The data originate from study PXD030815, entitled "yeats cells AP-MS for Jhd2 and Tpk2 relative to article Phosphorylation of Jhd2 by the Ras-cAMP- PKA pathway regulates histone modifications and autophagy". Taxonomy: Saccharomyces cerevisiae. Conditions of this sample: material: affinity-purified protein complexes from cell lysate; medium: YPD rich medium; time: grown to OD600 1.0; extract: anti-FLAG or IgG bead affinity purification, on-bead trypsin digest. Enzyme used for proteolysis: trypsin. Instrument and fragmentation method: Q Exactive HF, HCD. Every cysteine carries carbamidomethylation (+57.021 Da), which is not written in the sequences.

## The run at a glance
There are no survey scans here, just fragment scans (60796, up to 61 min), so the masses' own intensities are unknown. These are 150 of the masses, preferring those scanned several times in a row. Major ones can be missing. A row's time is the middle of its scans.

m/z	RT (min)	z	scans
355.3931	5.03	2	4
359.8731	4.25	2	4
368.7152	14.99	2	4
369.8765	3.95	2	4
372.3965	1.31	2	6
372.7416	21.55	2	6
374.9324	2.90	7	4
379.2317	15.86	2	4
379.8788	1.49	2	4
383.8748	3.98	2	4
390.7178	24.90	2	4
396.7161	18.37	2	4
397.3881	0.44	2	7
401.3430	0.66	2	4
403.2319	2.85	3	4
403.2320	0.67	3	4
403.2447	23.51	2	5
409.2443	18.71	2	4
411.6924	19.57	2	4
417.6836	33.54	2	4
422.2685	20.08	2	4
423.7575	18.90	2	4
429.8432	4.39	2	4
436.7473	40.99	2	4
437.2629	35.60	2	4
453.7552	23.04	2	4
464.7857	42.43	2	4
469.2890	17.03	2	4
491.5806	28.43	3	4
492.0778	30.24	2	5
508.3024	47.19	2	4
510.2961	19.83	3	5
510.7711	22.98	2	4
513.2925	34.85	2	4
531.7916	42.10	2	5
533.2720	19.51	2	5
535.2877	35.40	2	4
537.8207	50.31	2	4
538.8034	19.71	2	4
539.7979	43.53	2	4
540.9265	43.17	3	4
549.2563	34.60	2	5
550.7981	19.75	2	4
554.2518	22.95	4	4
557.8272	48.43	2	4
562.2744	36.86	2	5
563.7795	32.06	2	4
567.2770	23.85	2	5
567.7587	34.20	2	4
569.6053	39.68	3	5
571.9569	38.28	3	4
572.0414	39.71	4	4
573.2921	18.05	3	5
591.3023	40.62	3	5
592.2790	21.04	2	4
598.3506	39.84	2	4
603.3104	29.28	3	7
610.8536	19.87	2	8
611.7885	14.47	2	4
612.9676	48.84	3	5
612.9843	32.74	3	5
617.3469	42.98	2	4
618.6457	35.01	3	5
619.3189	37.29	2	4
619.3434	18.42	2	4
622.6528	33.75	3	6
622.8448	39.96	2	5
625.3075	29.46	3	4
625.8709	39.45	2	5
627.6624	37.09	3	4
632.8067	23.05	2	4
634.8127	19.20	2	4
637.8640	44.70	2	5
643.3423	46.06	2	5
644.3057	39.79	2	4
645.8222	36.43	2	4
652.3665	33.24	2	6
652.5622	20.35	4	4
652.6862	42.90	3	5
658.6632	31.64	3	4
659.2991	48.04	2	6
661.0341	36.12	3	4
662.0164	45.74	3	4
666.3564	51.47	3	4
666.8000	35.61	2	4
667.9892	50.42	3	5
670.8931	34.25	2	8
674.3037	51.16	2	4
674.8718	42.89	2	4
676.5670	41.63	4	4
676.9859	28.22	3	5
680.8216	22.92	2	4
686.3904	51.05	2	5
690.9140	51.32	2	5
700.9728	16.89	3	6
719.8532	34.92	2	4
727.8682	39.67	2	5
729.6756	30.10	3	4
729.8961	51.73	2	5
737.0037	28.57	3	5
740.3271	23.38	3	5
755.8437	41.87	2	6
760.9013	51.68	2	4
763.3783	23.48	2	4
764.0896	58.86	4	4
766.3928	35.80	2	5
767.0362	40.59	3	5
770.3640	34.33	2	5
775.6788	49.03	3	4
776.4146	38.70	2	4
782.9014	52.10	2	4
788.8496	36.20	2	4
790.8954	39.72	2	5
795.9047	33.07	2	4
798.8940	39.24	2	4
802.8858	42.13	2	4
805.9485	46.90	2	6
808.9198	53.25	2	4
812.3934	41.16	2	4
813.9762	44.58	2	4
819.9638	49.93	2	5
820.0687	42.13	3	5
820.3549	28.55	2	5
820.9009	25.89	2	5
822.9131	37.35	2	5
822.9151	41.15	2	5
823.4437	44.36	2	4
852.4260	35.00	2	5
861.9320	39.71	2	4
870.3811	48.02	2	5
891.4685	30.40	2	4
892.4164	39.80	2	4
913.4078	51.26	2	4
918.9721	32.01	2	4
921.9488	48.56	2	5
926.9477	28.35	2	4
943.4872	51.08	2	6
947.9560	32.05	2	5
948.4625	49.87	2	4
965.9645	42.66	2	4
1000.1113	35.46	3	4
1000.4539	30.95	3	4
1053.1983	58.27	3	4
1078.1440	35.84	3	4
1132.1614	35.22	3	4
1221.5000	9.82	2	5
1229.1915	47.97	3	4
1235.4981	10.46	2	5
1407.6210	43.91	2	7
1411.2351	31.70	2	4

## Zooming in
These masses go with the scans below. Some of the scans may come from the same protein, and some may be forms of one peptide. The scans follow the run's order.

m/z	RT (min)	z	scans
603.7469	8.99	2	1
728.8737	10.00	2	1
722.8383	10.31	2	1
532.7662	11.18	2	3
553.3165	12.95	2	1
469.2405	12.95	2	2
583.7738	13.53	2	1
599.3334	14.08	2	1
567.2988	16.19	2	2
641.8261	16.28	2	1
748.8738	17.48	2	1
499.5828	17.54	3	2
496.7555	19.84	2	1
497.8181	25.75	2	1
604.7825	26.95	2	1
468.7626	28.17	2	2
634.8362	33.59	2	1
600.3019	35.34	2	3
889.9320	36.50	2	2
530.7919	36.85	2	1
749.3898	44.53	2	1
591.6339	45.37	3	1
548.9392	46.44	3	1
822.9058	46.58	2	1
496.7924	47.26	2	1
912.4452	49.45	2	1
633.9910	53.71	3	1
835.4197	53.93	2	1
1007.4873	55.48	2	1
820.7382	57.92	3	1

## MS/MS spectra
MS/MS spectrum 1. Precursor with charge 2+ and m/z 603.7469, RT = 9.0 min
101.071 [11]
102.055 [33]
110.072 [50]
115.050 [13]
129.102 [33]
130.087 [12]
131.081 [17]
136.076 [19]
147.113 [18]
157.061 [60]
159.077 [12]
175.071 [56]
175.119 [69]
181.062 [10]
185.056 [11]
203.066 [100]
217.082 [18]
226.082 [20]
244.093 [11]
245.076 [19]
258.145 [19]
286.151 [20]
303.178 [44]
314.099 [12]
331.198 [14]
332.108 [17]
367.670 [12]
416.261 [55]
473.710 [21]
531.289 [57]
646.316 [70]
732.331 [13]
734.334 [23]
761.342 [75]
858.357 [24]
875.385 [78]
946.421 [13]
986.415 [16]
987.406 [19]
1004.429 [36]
Top hit: SDENDDDLQR
Confidence in the match: 99%
Marked peaks:
ion	m/z
Imm-Q	101.071
Imm-E	102.055
a2	175.071
y1	175.119
b2-H2O	185.056
b2	203.066
internal DE-CO	217.082
internal EN-H2O	226.082
internal EN	244.093
internal DE	245.076
y2-NH3	286.151
y2	303.178
b3-H2O	314.099
b3	332.108
y3	416.261
y4	531.289
y5	646.316
y6	761.342
y7-NH3	858.357
y7	875.385
y8-H2O	986.415
y8-NH3	987.406
y8	1004.429

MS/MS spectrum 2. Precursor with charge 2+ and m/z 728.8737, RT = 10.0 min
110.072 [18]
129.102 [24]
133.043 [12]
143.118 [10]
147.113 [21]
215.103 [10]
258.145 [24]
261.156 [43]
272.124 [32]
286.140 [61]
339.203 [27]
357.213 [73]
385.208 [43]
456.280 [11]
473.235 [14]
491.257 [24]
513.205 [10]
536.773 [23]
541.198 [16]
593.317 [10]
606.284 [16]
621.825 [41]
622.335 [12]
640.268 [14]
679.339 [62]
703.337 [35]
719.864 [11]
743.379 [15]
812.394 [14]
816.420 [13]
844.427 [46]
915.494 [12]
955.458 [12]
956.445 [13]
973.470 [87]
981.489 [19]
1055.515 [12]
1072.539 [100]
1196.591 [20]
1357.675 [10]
Top hit: VN(+0.98)GIVETNRPDNK
Confidence in the match: 99%
Marked peaks:
ion	m/z
y1-H2O	129.102
y1	147.113
b2	215.103
y2	261.156
b3	272.124
internal N(+0.98)GI	286.140
a4	357.213
b4	385.208
y4	473.235
y9^2+	536.773
y10^2+	593.317
y11^2+	621.825
y12^2+	679.339
precursor-H2O^2+	719.864
y6	743.379
y7	844.427
y8-H2O	955.458
y8-NH3	956.445
y8	973.470
y9-NH3	1055.515
y9	1072.539
b11	1196.591
y12	1357.675

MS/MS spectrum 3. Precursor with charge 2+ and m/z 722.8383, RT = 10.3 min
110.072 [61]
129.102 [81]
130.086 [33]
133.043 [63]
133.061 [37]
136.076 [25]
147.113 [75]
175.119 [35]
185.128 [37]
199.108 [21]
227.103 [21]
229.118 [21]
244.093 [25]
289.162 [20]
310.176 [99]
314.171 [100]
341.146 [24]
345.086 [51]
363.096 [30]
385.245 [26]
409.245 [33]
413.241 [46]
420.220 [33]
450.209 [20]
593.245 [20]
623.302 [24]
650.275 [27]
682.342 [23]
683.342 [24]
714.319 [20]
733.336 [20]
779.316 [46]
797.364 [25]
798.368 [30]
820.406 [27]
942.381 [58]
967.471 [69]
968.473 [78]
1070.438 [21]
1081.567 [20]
Top hit: PENHFTSEENLK
Confidence in the match: 99%
Marked peaks:
ion	m/z
Imm-H	110.072
y1-H2O	129.102
y1-NH3	130.086
y1	147.113
a2	199.108
b2	227.103
b3	341.146
b10^2+	593.245
precursor-NH3^2+	714.319
y7	820.406
y8	967.471
y8 isotope	968.473

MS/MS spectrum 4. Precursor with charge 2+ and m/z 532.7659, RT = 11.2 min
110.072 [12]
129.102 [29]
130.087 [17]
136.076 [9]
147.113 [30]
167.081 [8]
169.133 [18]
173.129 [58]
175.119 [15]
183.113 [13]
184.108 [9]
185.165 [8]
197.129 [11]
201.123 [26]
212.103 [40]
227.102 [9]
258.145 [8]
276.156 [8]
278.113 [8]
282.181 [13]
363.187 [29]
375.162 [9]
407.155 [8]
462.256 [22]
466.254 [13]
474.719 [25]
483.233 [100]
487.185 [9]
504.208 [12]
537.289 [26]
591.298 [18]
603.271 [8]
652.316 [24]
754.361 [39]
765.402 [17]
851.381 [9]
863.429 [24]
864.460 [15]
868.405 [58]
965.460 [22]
Top hit: VPNYEVSEK
Confidence in the match: 99%
Marked peaks:
ion	m/z
y1-H2O	129.102
y1-NH3	130.087
Imm-Y	136.076
y1	147.113
a2	169.133
internal PN-CO	184.108
b2	197.129
internal PN	212.103
y2-H2O	258.145
y2	276.156
internal NY	278.113
y3	363.187
internal NYE	407.155
y4	462.256
y8-NH3^2+	474.719
y8^2+	483.233
internal PNYE	504.208
y5	591.298
b5	603.271
y6	754.361
y7-NH3	851.381
y7	868.405
y8	965.460

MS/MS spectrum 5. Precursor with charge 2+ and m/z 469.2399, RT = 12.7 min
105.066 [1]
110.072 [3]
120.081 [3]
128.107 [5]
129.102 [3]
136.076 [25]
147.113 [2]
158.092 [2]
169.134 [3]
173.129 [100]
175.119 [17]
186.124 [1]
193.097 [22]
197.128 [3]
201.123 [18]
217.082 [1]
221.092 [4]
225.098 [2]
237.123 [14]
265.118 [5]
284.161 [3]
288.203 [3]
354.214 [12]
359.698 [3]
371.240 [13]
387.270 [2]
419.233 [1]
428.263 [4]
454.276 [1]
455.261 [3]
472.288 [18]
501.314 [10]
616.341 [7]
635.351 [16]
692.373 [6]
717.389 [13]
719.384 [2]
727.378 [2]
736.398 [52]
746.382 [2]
Top hit: GYTDNVIR
Confidence in the match: 99%
Marked peaks:
ion	m/z
Imm-Y	136.076
y1-NH3	158.092
y1	175.119
a2	193.097
b2	221.092
y2	288.203
y3	387.270
y4	501.314
y5	616.341
y6	717.389

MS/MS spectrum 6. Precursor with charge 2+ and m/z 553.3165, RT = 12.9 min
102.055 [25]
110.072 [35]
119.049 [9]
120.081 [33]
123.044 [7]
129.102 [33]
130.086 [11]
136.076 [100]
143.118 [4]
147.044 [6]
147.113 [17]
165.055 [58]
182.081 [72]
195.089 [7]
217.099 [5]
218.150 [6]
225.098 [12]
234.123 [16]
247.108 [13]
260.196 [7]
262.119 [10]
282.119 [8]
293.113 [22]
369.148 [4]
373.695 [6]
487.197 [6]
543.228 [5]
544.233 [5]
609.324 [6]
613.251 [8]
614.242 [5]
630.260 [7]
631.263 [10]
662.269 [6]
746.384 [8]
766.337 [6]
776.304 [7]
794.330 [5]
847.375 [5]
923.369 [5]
Top hit: KEAAEFVLAK
Confidence in the match: 60%
Marked peaks:
ion	m/z
Imm-E	102.055
Imm-F	120.081
y1-H2O	129.102
y1-NH3	130.086
y1	147.113
y2	218.150

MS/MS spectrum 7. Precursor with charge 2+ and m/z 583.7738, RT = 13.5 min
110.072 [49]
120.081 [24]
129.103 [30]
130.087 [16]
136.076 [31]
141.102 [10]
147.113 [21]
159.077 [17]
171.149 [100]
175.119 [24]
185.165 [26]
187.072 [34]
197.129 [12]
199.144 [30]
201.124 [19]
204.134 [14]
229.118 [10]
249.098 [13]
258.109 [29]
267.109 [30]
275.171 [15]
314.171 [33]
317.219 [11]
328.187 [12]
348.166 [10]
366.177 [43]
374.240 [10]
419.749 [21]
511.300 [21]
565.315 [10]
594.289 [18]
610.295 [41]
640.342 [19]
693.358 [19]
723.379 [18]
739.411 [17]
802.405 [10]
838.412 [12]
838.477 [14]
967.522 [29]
Top hit: GEAADIGGSSFR
Confidence in the match: 99%
Marked peaks:
ion	m/z
Imm-F	120.081
a2	159.077
y1	175.119
b2	187.072
b3	258.109
y6	610.295
y7	723.379
y8	838.412

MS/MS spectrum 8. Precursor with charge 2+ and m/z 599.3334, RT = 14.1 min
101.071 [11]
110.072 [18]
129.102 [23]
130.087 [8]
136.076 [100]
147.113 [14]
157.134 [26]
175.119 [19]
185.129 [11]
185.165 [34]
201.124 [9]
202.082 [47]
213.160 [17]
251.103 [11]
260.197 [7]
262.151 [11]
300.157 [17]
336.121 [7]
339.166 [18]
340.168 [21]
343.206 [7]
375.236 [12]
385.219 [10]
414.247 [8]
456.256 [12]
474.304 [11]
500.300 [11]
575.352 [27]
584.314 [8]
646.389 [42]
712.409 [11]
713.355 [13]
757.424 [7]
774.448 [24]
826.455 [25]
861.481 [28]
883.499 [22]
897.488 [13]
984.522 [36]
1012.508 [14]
Top hit: SNIGSLLQHTK
Confidence in the match: 70%
Marked peaks:
ion	m/z
Imm-Q	101.071
Imm-H	110.072
y1-H2O	129.102
y1-NH3	130.087
y1	147.113
b2	202.082
y3	385.219
y8	883.499

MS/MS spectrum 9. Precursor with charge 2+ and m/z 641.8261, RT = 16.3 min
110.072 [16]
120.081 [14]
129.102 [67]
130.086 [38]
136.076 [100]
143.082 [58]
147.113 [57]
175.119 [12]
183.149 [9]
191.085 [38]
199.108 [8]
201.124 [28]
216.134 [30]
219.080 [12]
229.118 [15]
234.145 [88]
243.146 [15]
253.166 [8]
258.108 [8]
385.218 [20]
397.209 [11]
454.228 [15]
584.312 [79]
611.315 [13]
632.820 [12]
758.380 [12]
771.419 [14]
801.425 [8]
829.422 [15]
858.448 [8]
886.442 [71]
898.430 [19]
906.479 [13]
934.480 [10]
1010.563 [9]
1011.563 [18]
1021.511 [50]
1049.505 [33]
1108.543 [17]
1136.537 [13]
Top hit: DLRPEFAGYSK
Confidence in the match: 99%
Marked peaks:
ion	m/z
Imm-F	120.081
y1-H2O	129.102
y1-NH3	130.086
Imm-Y	136.076
y1	147.113
a2	201.124
y2-H2O	216.134
b2	229.118
y2	234.145
b3	385.218
y3	397.209
y4	454.228
y10^2+	584.312
b5	611.315
precursor-H2O^2+	632.820
b6	758.380
a7	801.425
b7	829.422
a8	858.448
b8	886.442
y8	898.430
a9	1021.511
b9	1049.505
a10	1108.543
b10	1136.537

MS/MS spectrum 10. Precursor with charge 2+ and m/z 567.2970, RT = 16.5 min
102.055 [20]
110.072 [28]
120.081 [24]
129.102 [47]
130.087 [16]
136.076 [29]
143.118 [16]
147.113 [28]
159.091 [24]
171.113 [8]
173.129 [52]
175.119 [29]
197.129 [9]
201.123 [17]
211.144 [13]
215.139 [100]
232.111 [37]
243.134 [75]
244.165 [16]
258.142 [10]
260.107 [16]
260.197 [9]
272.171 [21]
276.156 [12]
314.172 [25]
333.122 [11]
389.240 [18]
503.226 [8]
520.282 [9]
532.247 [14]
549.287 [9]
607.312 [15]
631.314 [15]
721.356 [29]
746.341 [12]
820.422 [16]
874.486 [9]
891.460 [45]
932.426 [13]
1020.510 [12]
Top hit: LEAVNSMIEK
Confidence in the match: 99%
Marked peaks:
ion	m/z
Imm-E	102.055
y1-H2O	129.102
y1-NH3	130.087
internal AV-CO	143.118
y1	147.113
internal AV	171.113
a2	215.139
b2	243.134
y2-H2O	258.142
y2	276.156
b3	314.172
internal NSM	333.122
y3	389.240
y4	520.282
y5	607.312
y6	721.356
y7	820.422
y8	891.460
y9	1020.510

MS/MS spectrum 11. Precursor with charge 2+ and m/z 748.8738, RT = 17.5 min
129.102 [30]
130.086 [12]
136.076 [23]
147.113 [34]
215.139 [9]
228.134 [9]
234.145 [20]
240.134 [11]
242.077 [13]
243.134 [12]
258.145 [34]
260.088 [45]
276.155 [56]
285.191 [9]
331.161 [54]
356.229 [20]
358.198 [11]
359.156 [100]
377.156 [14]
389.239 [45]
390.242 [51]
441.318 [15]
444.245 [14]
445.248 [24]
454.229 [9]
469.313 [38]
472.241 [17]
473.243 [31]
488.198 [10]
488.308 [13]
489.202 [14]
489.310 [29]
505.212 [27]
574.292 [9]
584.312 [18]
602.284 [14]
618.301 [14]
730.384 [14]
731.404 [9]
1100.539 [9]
Against scan 9, this peptide measures about 214.10 Da heavier. Shared peaks include scan 9's y1, y2, y4 and y10^2+. Shifted by that mass: that scan's b8 to 1100.539 (b10 here).
Top hit: VDDLRPEFAGYSK
Confidence in the match: 85%
Marked peaks:
ion	m/z
y1-H2O	129.102
y1-NH3	130.086
Imm-Y	136.076
y1	147.113
y2	234.145
y4	454.229
y10^2+	584.312
b10	1100.539

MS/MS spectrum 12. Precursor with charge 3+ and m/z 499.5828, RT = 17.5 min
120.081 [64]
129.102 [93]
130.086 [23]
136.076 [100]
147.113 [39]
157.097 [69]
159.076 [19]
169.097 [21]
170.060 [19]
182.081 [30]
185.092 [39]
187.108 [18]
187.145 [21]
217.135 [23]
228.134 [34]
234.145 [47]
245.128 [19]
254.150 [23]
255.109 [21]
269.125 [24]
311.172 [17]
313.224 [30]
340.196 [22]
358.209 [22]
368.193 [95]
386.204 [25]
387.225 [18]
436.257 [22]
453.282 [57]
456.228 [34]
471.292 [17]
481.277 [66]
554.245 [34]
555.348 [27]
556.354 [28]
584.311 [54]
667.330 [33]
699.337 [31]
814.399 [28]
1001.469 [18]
Same neutral mass as scan 11, at another charge and at about the same time. Shared peaks include that scan's y1, y2 and y10^2+.
Top hit: VDDLRPEFAGYSK
Confidence in the match: 80%
Marked peaks:
ion	m/z
Imm-F	120.081
y1-H2O	129.102
y1-NH3	130.086
Imm-Y	136.076
y1	147.113
a2	187.108
y2	234.145
y10^2+	584.311
y12^2+	699.337

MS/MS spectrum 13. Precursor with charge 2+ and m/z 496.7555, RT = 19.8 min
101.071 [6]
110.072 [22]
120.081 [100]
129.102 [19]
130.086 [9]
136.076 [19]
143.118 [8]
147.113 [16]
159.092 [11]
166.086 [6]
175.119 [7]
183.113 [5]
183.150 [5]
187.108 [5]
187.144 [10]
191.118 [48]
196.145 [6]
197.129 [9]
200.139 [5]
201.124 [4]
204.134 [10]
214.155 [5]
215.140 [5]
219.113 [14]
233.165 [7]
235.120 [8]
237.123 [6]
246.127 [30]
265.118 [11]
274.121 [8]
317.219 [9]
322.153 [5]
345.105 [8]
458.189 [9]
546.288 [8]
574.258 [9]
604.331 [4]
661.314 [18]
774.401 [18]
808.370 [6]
Top hit: AFLDNDLGK
Confidence in the match: 99%
Marked peaks:
ion	m/z
Imm-F	120.081
y1-H2O	129.102
y1-NH3	130.086
y1	147.113
y2-NH3	187.108
a2	191.118
y2	204.134
b2	219.113
y3	317.219
y6-H2O^2+	322.153
internal DND	345.105
internal LDND	458.189
y5	546.288
y6	661.314
y7	774.401

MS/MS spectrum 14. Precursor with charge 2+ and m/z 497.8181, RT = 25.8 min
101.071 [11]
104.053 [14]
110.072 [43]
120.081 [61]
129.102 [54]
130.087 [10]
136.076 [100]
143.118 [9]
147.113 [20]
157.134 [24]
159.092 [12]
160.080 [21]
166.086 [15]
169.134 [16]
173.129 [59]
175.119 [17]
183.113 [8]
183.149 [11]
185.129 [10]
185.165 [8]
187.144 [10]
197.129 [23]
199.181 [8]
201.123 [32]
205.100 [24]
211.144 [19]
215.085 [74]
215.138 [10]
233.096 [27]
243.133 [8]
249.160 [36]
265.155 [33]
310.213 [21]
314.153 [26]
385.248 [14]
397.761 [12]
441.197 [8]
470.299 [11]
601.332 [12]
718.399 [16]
Top hit: TVPVKPLQL
Confidence in the match: 30%
Marked peaks:
ion	m/z
Imm-Q	101.071
a2	173.129
b2-H2O	183.113
b2	201.123
y2-NH3	243.133
y7^2+	397.761
y4	470.299

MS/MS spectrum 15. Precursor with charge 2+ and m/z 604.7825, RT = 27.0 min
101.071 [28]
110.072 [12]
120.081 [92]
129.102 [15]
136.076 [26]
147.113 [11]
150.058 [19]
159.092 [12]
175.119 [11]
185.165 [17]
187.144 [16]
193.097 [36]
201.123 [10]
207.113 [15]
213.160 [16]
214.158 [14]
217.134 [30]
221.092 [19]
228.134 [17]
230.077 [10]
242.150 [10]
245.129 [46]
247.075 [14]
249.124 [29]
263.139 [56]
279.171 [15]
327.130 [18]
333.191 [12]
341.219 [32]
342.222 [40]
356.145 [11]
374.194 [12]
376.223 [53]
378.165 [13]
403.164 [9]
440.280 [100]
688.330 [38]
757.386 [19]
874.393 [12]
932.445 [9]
Top hit: FEDWNLAEGK
Confidence in the match: 45%
Marked peaks:
ion	m/z
Imm-F	120.081
y1-H2O	129.102
y1	147.113
Imm-W	159.092
a2	249.124
y8	932.445

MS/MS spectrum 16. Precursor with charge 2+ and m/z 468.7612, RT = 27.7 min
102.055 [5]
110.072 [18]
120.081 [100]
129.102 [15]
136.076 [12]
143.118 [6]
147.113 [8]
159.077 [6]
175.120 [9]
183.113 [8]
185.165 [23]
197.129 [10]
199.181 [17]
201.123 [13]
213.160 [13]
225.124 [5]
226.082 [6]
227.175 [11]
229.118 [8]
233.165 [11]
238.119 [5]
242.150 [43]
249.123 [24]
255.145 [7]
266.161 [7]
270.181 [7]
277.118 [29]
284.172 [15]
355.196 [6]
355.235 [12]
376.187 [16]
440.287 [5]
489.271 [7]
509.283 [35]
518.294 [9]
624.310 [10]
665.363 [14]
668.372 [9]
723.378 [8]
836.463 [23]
Top hit: TGLFTLER
Confidence in the match: 75%
Marked peaks:
ion	m/z
Imm-E	102.055
Imm-F	120.081
b2	159.077
y1	175.120
y4	518.294
y5	665.363

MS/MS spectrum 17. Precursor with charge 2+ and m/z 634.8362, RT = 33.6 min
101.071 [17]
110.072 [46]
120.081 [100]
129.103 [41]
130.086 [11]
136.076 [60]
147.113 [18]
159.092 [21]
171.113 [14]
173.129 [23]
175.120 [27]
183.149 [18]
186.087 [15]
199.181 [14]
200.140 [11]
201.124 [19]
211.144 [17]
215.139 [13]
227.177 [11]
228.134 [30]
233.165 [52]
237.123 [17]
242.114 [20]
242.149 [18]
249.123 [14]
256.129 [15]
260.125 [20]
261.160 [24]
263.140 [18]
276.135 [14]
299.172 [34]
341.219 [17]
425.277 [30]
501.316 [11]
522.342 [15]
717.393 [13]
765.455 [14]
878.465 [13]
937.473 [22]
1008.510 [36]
Compared with scan 5, the neutral mass is about 331.19 Da heavier. Recurring here: that scan's y1, y4 and y6.
Top hit: LFAGYTDNVIR
Confidence in the match: 99%
Marked peaks:
ion	m/z
Imm-F	120.081
Imm-Y	136.076
y1	175.120
a2	233.165
b2	261.160
internal FAG	276.135
y4	501.316
y6	717.393
y8	937.473
y9	1008.510

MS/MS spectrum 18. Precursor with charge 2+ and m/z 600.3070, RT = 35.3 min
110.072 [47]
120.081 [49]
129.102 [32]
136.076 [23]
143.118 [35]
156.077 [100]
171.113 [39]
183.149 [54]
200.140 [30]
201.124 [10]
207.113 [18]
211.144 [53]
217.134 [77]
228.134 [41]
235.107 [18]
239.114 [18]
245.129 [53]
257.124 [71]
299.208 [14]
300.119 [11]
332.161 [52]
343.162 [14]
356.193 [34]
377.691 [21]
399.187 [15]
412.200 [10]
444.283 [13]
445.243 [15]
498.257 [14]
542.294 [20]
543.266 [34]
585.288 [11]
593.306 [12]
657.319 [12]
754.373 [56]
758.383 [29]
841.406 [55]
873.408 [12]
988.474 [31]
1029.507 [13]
Top hit: LGQGTFGEVYK as its M+1 isotope
Confidence in the match: 35%
Marked peaks:
ion	m/z
Imm-F	120.081
y1-H2O	129.102
Imm-Y	136.076
a2	143.118
b2	171.113
b4	356.193
y10^2+	543.266

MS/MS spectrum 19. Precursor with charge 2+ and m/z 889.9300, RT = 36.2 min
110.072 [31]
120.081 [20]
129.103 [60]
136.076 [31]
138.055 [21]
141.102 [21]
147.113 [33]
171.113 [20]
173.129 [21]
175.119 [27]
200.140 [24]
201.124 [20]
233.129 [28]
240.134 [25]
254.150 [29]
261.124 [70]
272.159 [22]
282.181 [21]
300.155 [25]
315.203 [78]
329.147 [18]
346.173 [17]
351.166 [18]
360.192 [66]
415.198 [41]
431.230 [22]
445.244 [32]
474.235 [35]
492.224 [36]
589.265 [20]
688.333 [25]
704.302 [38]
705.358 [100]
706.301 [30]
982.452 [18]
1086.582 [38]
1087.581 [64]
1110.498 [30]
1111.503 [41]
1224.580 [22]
Top hit: KATVDECVLADFDPAK
Confidence in the match: 60%
Marked peaks:
ion	m/z
Imm-F	120.081
y1-H2O	129.103
y1	147.113
b2	200.140
y2-NH3	201.124
y3	315.203

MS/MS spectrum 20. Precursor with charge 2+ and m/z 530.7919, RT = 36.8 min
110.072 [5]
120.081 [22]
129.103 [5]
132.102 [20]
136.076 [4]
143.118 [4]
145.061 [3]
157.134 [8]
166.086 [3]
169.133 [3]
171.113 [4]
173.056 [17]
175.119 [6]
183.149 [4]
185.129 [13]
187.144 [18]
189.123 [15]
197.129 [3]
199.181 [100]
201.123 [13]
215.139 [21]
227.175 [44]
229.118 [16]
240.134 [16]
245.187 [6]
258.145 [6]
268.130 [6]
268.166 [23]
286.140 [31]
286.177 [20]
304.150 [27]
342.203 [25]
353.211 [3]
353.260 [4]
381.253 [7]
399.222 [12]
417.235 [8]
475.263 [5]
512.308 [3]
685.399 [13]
Top hit: DLFPITAQR
Confidence in the match: 90%
Marked peaks:
ion	m/z
Imm-F	120.081
y1	175.119
a2	201.123
b2	229.118
y4	475.263
y6	685.399

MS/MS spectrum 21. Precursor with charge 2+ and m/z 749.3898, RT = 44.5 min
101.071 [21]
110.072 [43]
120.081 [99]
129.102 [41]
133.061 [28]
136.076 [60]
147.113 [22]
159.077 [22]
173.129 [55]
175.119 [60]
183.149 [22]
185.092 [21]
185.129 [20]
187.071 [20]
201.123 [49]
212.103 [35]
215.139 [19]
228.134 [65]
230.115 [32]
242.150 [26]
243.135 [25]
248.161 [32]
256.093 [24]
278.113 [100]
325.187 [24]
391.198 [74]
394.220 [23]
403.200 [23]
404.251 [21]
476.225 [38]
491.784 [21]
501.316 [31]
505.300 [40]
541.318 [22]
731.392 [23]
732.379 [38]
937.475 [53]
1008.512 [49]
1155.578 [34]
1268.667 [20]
Compared with scan 17, this peptide measures about 229.11 Da heavier. Recurring here: scan 17's y1, y4, y8 and y9.
Top hit: QTLFAGYTDNVIR
Confidence in the match: 99%
Marked peaks:
ion	m/z
a1	101.071
Imm-F	120.081
Imm-Y	136.076
y1	175.119
b2-H2O	212.103
b2	230.115
b3-H2O	325.187
y4	501.316
y8	937.475
y9	1008.512
y10	1155.578
y11	1268.667

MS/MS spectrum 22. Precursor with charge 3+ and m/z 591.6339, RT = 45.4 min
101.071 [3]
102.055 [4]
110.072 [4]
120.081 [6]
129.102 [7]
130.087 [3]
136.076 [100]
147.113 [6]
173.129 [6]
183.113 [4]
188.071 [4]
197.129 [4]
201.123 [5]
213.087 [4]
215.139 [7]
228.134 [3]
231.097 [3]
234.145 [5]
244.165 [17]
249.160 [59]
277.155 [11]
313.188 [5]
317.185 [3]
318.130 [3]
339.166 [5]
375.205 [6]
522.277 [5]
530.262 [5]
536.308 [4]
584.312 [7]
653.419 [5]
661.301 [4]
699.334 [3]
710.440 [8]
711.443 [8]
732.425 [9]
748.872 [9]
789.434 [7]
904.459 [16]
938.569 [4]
Relative to scan 11, the neutral mass is about 276.15 Da heavier. Shared peaks include that scan's y1, y2 and y10^2+.
Top hit: YLVDDLRPEFAGYSK
Confidence in the match: 80%
Marked peaks:
ion	m/z
Imm-E	102.055
Imm-F	120.081
y1-H2O	129.102
y1-NH3	130.087
Imm-Y	136.076
y1	147.113
y2	234.145
a2	249.160
b2	277.155
y10^2+	584.312
y12^2+	699.334
y13^2+	748.872

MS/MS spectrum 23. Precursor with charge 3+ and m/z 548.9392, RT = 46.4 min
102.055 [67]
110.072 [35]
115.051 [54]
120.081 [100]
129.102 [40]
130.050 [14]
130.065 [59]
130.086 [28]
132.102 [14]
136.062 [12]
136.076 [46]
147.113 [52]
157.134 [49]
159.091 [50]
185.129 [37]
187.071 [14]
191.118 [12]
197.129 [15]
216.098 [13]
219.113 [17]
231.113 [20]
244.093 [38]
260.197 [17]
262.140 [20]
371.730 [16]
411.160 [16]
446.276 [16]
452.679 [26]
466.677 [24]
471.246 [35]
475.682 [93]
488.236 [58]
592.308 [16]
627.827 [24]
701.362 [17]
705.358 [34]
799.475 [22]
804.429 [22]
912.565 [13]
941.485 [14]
Top hit: GGEFALEHVSGDWLK
Confidence in the match: 99%
Marked peaks:
ion	m/z
Imm-E	102.055
Imm-H	110.072
b2	115.051
Imm-F	120.081
y1-H2O	129.102
y1-NH3	130.086
y1	147.113
internal AL-CO	157.134
Imm-W	159.091
internal AL	185.129
internal GE	187.071
internal FA-CO	191.118
a3	216.098
internal FA	219.113
b3	244.093
y2	260.197
y3	446.276
y8^2+	471.246
y10^2+	592.308
y11^2+	627.827
y12^2+	701.362
y6	705.358
y7	804.429
y8	941.485

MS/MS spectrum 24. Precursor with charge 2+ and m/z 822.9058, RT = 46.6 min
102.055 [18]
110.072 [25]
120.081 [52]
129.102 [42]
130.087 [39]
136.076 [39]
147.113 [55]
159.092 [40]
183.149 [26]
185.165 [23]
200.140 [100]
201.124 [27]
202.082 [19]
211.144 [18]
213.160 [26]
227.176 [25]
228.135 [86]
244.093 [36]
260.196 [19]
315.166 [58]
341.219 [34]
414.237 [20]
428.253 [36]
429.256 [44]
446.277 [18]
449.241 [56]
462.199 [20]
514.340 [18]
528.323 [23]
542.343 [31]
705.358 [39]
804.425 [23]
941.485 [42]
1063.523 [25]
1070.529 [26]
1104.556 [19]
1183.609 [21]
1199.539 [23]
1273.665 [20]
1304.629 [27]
Same neutral mass as scan 23, in a different charge state and at about the same time. The peaks in common include scan 23's b3, y1, y2, y3, y6, y7 and y8.
Top hit: GGEFALEHVSGDWLK
Confidence in the match: 99%
Marked peaks:
ion	m/z
Imm-E	102.055
Imm-H	110.072
Imm-F	120.081
y1-H2O	129.102
y1-NH3	130.087
y1	147.113
Imm-W	159.092
b3	244.093
y2	260.196
y3	446.277
b5	462.199
y6	705.358
y7	804.425
y8	941.485
y9	1070.529
y10	1183.609
b12	1199.539

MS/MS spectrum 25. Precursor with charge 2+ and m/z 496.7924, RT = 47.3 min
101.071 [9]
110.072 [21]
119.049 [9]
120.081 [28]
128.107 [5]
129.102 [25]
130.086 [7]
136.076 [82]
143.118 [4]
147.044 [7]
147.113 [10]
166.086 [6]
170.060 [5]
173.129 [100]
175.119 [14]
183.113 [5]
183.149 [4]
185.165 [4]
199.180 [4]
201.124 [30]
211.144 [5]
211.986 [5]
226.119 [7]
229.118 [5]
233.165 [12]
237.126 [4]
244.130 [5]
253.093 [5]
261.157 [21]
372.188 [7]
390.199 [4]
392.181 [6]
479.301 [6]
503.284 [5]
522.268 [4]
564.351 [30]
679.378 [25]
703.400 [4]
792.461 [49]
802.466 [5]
Top hit: TVIDYLIR
Confidence in the match: 98%
Marked peaks:
ion	m/z
Imm-Y	136.076
a2	173.129
y1	175.119
b2-H2O	183.113
b2	201.124
internal ID	229.118
internal IDY	392.181
y4	564.351
y5	679.378
y6	792.461

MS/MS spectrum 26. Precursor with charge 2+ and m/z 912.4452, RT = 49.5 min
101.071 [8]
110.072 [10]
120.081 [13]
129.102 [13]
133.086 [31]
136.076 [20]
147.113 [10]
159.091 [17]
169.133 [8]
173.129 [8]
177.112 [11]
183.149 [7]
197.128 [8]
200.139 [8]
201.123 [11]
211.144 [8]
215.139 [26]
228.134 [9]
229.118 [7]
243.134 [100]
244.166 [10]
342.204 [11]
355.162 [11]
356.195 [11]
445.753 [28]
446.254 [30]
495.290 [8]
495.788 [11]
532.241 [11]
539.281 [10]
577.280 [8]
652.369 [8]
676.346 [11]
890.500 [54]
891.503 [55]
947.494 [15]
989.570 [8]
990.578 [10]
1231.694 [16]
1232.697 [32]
Top hit: AAEPHAVSLAWSADGQTL
Confidence in the match: 60%
Marked peaks:
ion	m/z
Imm-Q	101.071
Imm-H	110.072
Imm-W	159.091
y2-H2O	215.139
b6	577.280
b7	676.346
b10	947.494

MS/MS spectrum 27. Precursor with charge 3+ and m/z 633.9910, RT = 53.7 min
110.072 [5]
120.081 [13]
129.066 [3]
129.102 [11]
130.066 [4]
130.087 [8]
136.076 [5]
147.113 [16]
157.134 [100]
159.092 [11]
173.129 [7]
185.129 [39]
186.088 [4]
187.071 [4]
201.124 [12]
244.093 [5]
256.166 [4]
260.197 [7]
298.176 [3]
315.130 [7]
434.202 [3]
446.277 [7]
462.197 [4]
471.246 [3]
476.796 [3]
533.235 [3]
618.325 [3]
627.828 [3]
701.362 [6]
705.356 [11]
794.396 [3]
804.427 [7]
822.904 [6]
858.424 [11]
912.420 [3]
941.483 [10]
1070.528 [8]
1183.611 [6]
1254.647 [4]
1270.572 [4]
Against scan 24, this peptide measures about 255.15 Da heavier. The peaks in common include that scan's y1, y2, y3, y6, y7, y8, y9 and y10.
Top hit: AIAGGEFALEHVSGDWLK
Confidence in the match: 99%
Marked peaks:
ion	m/z
Imm-H	110.072
Imm-F	120.081
internal AG	129.066
y1-H2O	129.102
y1-NH3	130.087
y1	147.113
a2	157.134
Imm-W	159.092
b2	185.129
internal AGG	186.088
internal GE	187.071
internal GGE	244.093
b3	256.166
y2	260.197
internal AGGE	315.130
y3	446.277
y8^2+	471.246
y5	618.325
y11^2+	627.828
y12^2+	701.362
y6	705.356
y14^2+	794.396
y7	804.427
y15^2+	822.904
y16^2+	858.424
y8	941.483
y9	1070.528
y10	1183.611
y11	1254.647

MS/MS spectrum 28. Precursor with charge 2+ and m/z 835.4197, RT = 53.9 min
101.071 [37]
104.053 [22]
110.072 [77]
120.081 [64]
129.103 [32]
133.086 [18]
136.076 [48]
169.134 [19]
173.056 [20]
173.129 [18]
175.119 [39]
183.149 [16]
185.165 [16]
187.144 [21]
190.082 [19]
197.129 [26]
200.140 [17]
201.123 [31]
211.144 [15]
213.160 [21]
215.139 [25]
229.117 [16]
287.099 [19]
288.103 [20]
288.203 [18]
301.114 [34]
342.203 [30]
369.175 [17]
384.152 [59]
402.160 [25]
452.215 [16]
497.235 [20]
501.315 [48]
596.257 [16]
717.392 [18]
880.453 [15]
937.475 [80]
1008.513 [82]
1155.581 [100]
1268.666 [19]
Relative to scan 21, the neutral mass is about 172.06 Da heavier. Shared peaks include that scan's y1, y4, y8, y9, y10 and y11.
Top hit: DGQTLFAGYTDNVIR
Confidence in the match: 90%
Marked peaks:
ion	m/z
Imm-Q	101.071
Imm-F	120.081
Imm-Y	136.076
b2	173.056
y1	175.119
internal VI-CO	185.165
internal TL-CO	187.144
internal TL-H2O	197.129
internal VI	213.160
internal TL	215.139
y2	288.203
b3	301.114
b4-H2O	384.152
b4	402.160
b5-H2O	497.235
y4	501.315
y6	717.392
y7	880.453
y8	937.475
y9	1008.513
y10	1155.581
y11	1268.666

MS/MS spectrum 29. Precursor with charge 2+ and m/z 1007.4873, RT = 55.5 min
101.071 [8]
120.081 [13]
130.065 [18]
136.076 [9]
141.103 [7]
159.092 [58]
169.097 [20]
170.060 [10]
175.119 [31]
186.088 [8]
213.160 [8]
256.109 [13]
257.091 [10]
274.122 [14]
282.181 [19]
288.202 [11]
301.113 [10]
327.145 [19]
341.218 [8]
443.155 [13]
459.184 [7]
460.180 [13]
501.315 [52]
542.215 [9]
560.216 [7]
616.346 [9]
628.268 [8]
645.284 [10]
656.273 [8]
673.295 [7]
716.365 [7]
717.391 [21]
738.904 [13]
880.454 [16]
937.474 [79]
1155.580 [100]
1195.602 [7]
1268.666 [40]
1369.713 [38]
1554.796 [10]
Against scan 28, the neutral mass is about 344.14 Da heavier. The peaks in common include scan 28's y1, y2, y4, y6, y7, y8, y10 and y11.
Top hit: WSADGQTLFAGYTDNVIR
Confidence in the match: 99%
Marked peaks:
ion	m/z
Imm-Q	101.071
Imm-F	120.081
Imm-Y	136.076
Imm-W	159.092
y1	175.119
internal GQ	186.088
internal VI	213.160
b2-H2O	256.109
b2	274.122
y2	288.202
internal DGQ	301.113
b3-H2O	327.145
b4	460.180
y4	501.315
y5	616.346
y6	717.391
y7	880.454
y8	937.474
y10	1155.580
y11	1268.666
y12	1369.713
y14	1554.796

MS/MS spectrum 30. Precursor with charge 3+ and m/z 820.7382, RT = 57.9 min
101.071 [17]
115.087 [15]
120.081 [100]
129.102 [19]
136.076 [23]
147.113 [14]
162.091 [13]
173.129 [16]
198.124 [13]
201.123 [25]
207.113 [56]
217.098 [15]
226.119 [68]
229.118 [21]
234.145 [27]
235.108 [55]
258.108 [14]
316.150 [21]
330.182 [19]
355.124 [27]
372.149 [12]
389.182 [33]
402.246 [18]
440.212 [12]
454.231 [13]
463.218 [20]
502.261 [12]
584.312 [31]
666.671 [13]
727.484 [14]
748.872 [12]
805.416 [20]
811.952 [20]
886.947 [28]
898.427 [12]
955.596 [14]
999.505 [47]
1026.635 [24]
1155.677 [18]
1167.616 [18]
Compared with scan 11, this peptide measures about 963.46 Da heavier. The peaks in common include that scan's y1, y2, y4 and y10^2+.
Top hit: FSLDPQYLVDDLRPEFAGYSK
Confidence in the match: 99%
Marked peaks:
ion	m/z
Imm-Q	101.071
Imm-F	120.081
y1-H2O	129.102
Imm-Y	136.076
y1	147.113
internal SL-CO	173.129
internal PQ-CO	198.124
internal SL	201.123
a2	207.113
b2-H2O	217.098
internal PQ	226.119
internal LD	229.118
y2	234.145
b2	235.108
internal SLD	316.150
b3-H2O	330.182
internal PQY	389.182
y4	454.231
b4	463.218
y10^2+	584.312
y13^2+	748.872
y14^2+	805.416
y15^2+	886.947
y8	898.427
y17^2+	999.505
y10	1167.616

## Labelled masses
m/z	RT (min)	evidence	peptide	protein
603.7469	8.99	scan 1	SDENDDDLQR	ENT1
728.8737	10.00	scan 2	VN(+0.98)GIVETNRPDNK	RPN7
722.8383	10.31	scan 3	PENHFTSEENLK	YDJ1
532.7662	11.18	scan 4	VPNYEVSEK	RPN7
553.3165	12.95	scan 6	KEAAEFVLAK (uncertain)	RPN7, if the peptide is right
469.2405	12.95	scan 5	GYTDNVIR	ASC1
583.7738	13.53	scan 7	GEAADIGGSSFR	PEP1
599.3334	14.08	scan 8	SNIGSLLQHTK (uncertain)	PEP1, if the peptide is right
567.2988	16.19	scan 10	LEAVNSMIEK	RPN7
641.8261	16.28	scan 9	DLRPEFAGYSK	ASC1
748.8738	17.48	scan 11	VDDLRPEFAGYSK	ASC1
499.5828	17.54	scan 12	VDDLRPEFAGYSK (uncertain)	ASC1, if the peptide is right
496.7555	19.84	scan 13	AFLDNDLGK	RPN7
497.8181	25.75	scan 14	TVPVKPLQL (only a guess)	PEP1, if the peptide is right
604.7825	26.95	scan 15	FEDWNLAEGK (only a guess)	PEP1, if the peptide is right
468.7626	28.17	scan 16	TGLFTLER (uncertain)	RPN7, if the peptide is right
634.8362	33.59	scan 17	LFAGYTDNVIR	ASC1
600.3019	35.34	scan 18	LGQGTFGEVYK as its M+1 isotope (only a guess)	SGV1, if the peptide is right
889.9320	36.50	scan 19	KATVDECVLADFDPAK (uncertain)	YDJ1, if the peptide is right
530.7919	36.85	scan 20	DLFPITAQR	SGV1
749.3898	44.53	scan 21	QTLFAGYTDNVIR	ASC1
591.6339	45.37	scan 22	YLVDDLRPEFAGYSK (uncertain)	ASC1, if the peptide is right
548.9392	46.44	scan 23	GGEFALEHVSGDWLK	YDJ1
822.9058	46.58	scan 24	GGEFALEHVSGDWLK	YDJ1
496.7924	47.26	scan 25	TVIDYLIR	ENT1
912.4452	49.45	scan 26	AAEPHAVSLAWSADGQTL (uncertain)	ASC1, if the peptide is right
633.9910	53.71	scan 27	AIAGGEFALEHVSGDWLK	YDJ1
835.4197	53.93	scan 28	DGQTLFAGYTDNVIR	ASC1
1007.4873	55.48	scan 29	WSADGQTLFAGYTDNVIR	ASC1
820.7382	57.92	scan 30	FSLDPQYLVDDLRPEFAGYSK	ASC1

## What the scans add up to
- Scans 1 and 25: 2 peptides of Epsin-1 (ENT1, Q12518). These scans cover residues 78-85 and 163-172 of its 454 residues.
- Scans 2, 4, 10 and 13: 4 peptides of 26S proteasome regulatory subunit RPN7 (RPN7, Q06103). These scans cover residues 21-29, 191-200, 362-370 and 384-396 of its 429 residues. Scans 6 and 16 may belong here too.
- Scans 3, 23, 24 and 27: 3 peptides of Mitochondrial protein import protein MAS5 (YDJ1, P25491). These scans cover residues 277-294 and 336-347 of its 409 residues. Scan 19 may belong here too.
- Scans 5, 9, 11, 17, 21, 28, 29 and 30: 8 peptides of Small ribosomal subunit protein RACK1 (ASC1, P38011). These scans cover residues 263-283 and 294-311 of its 319 residues. Scans 12, 22 and 26 may belong here too.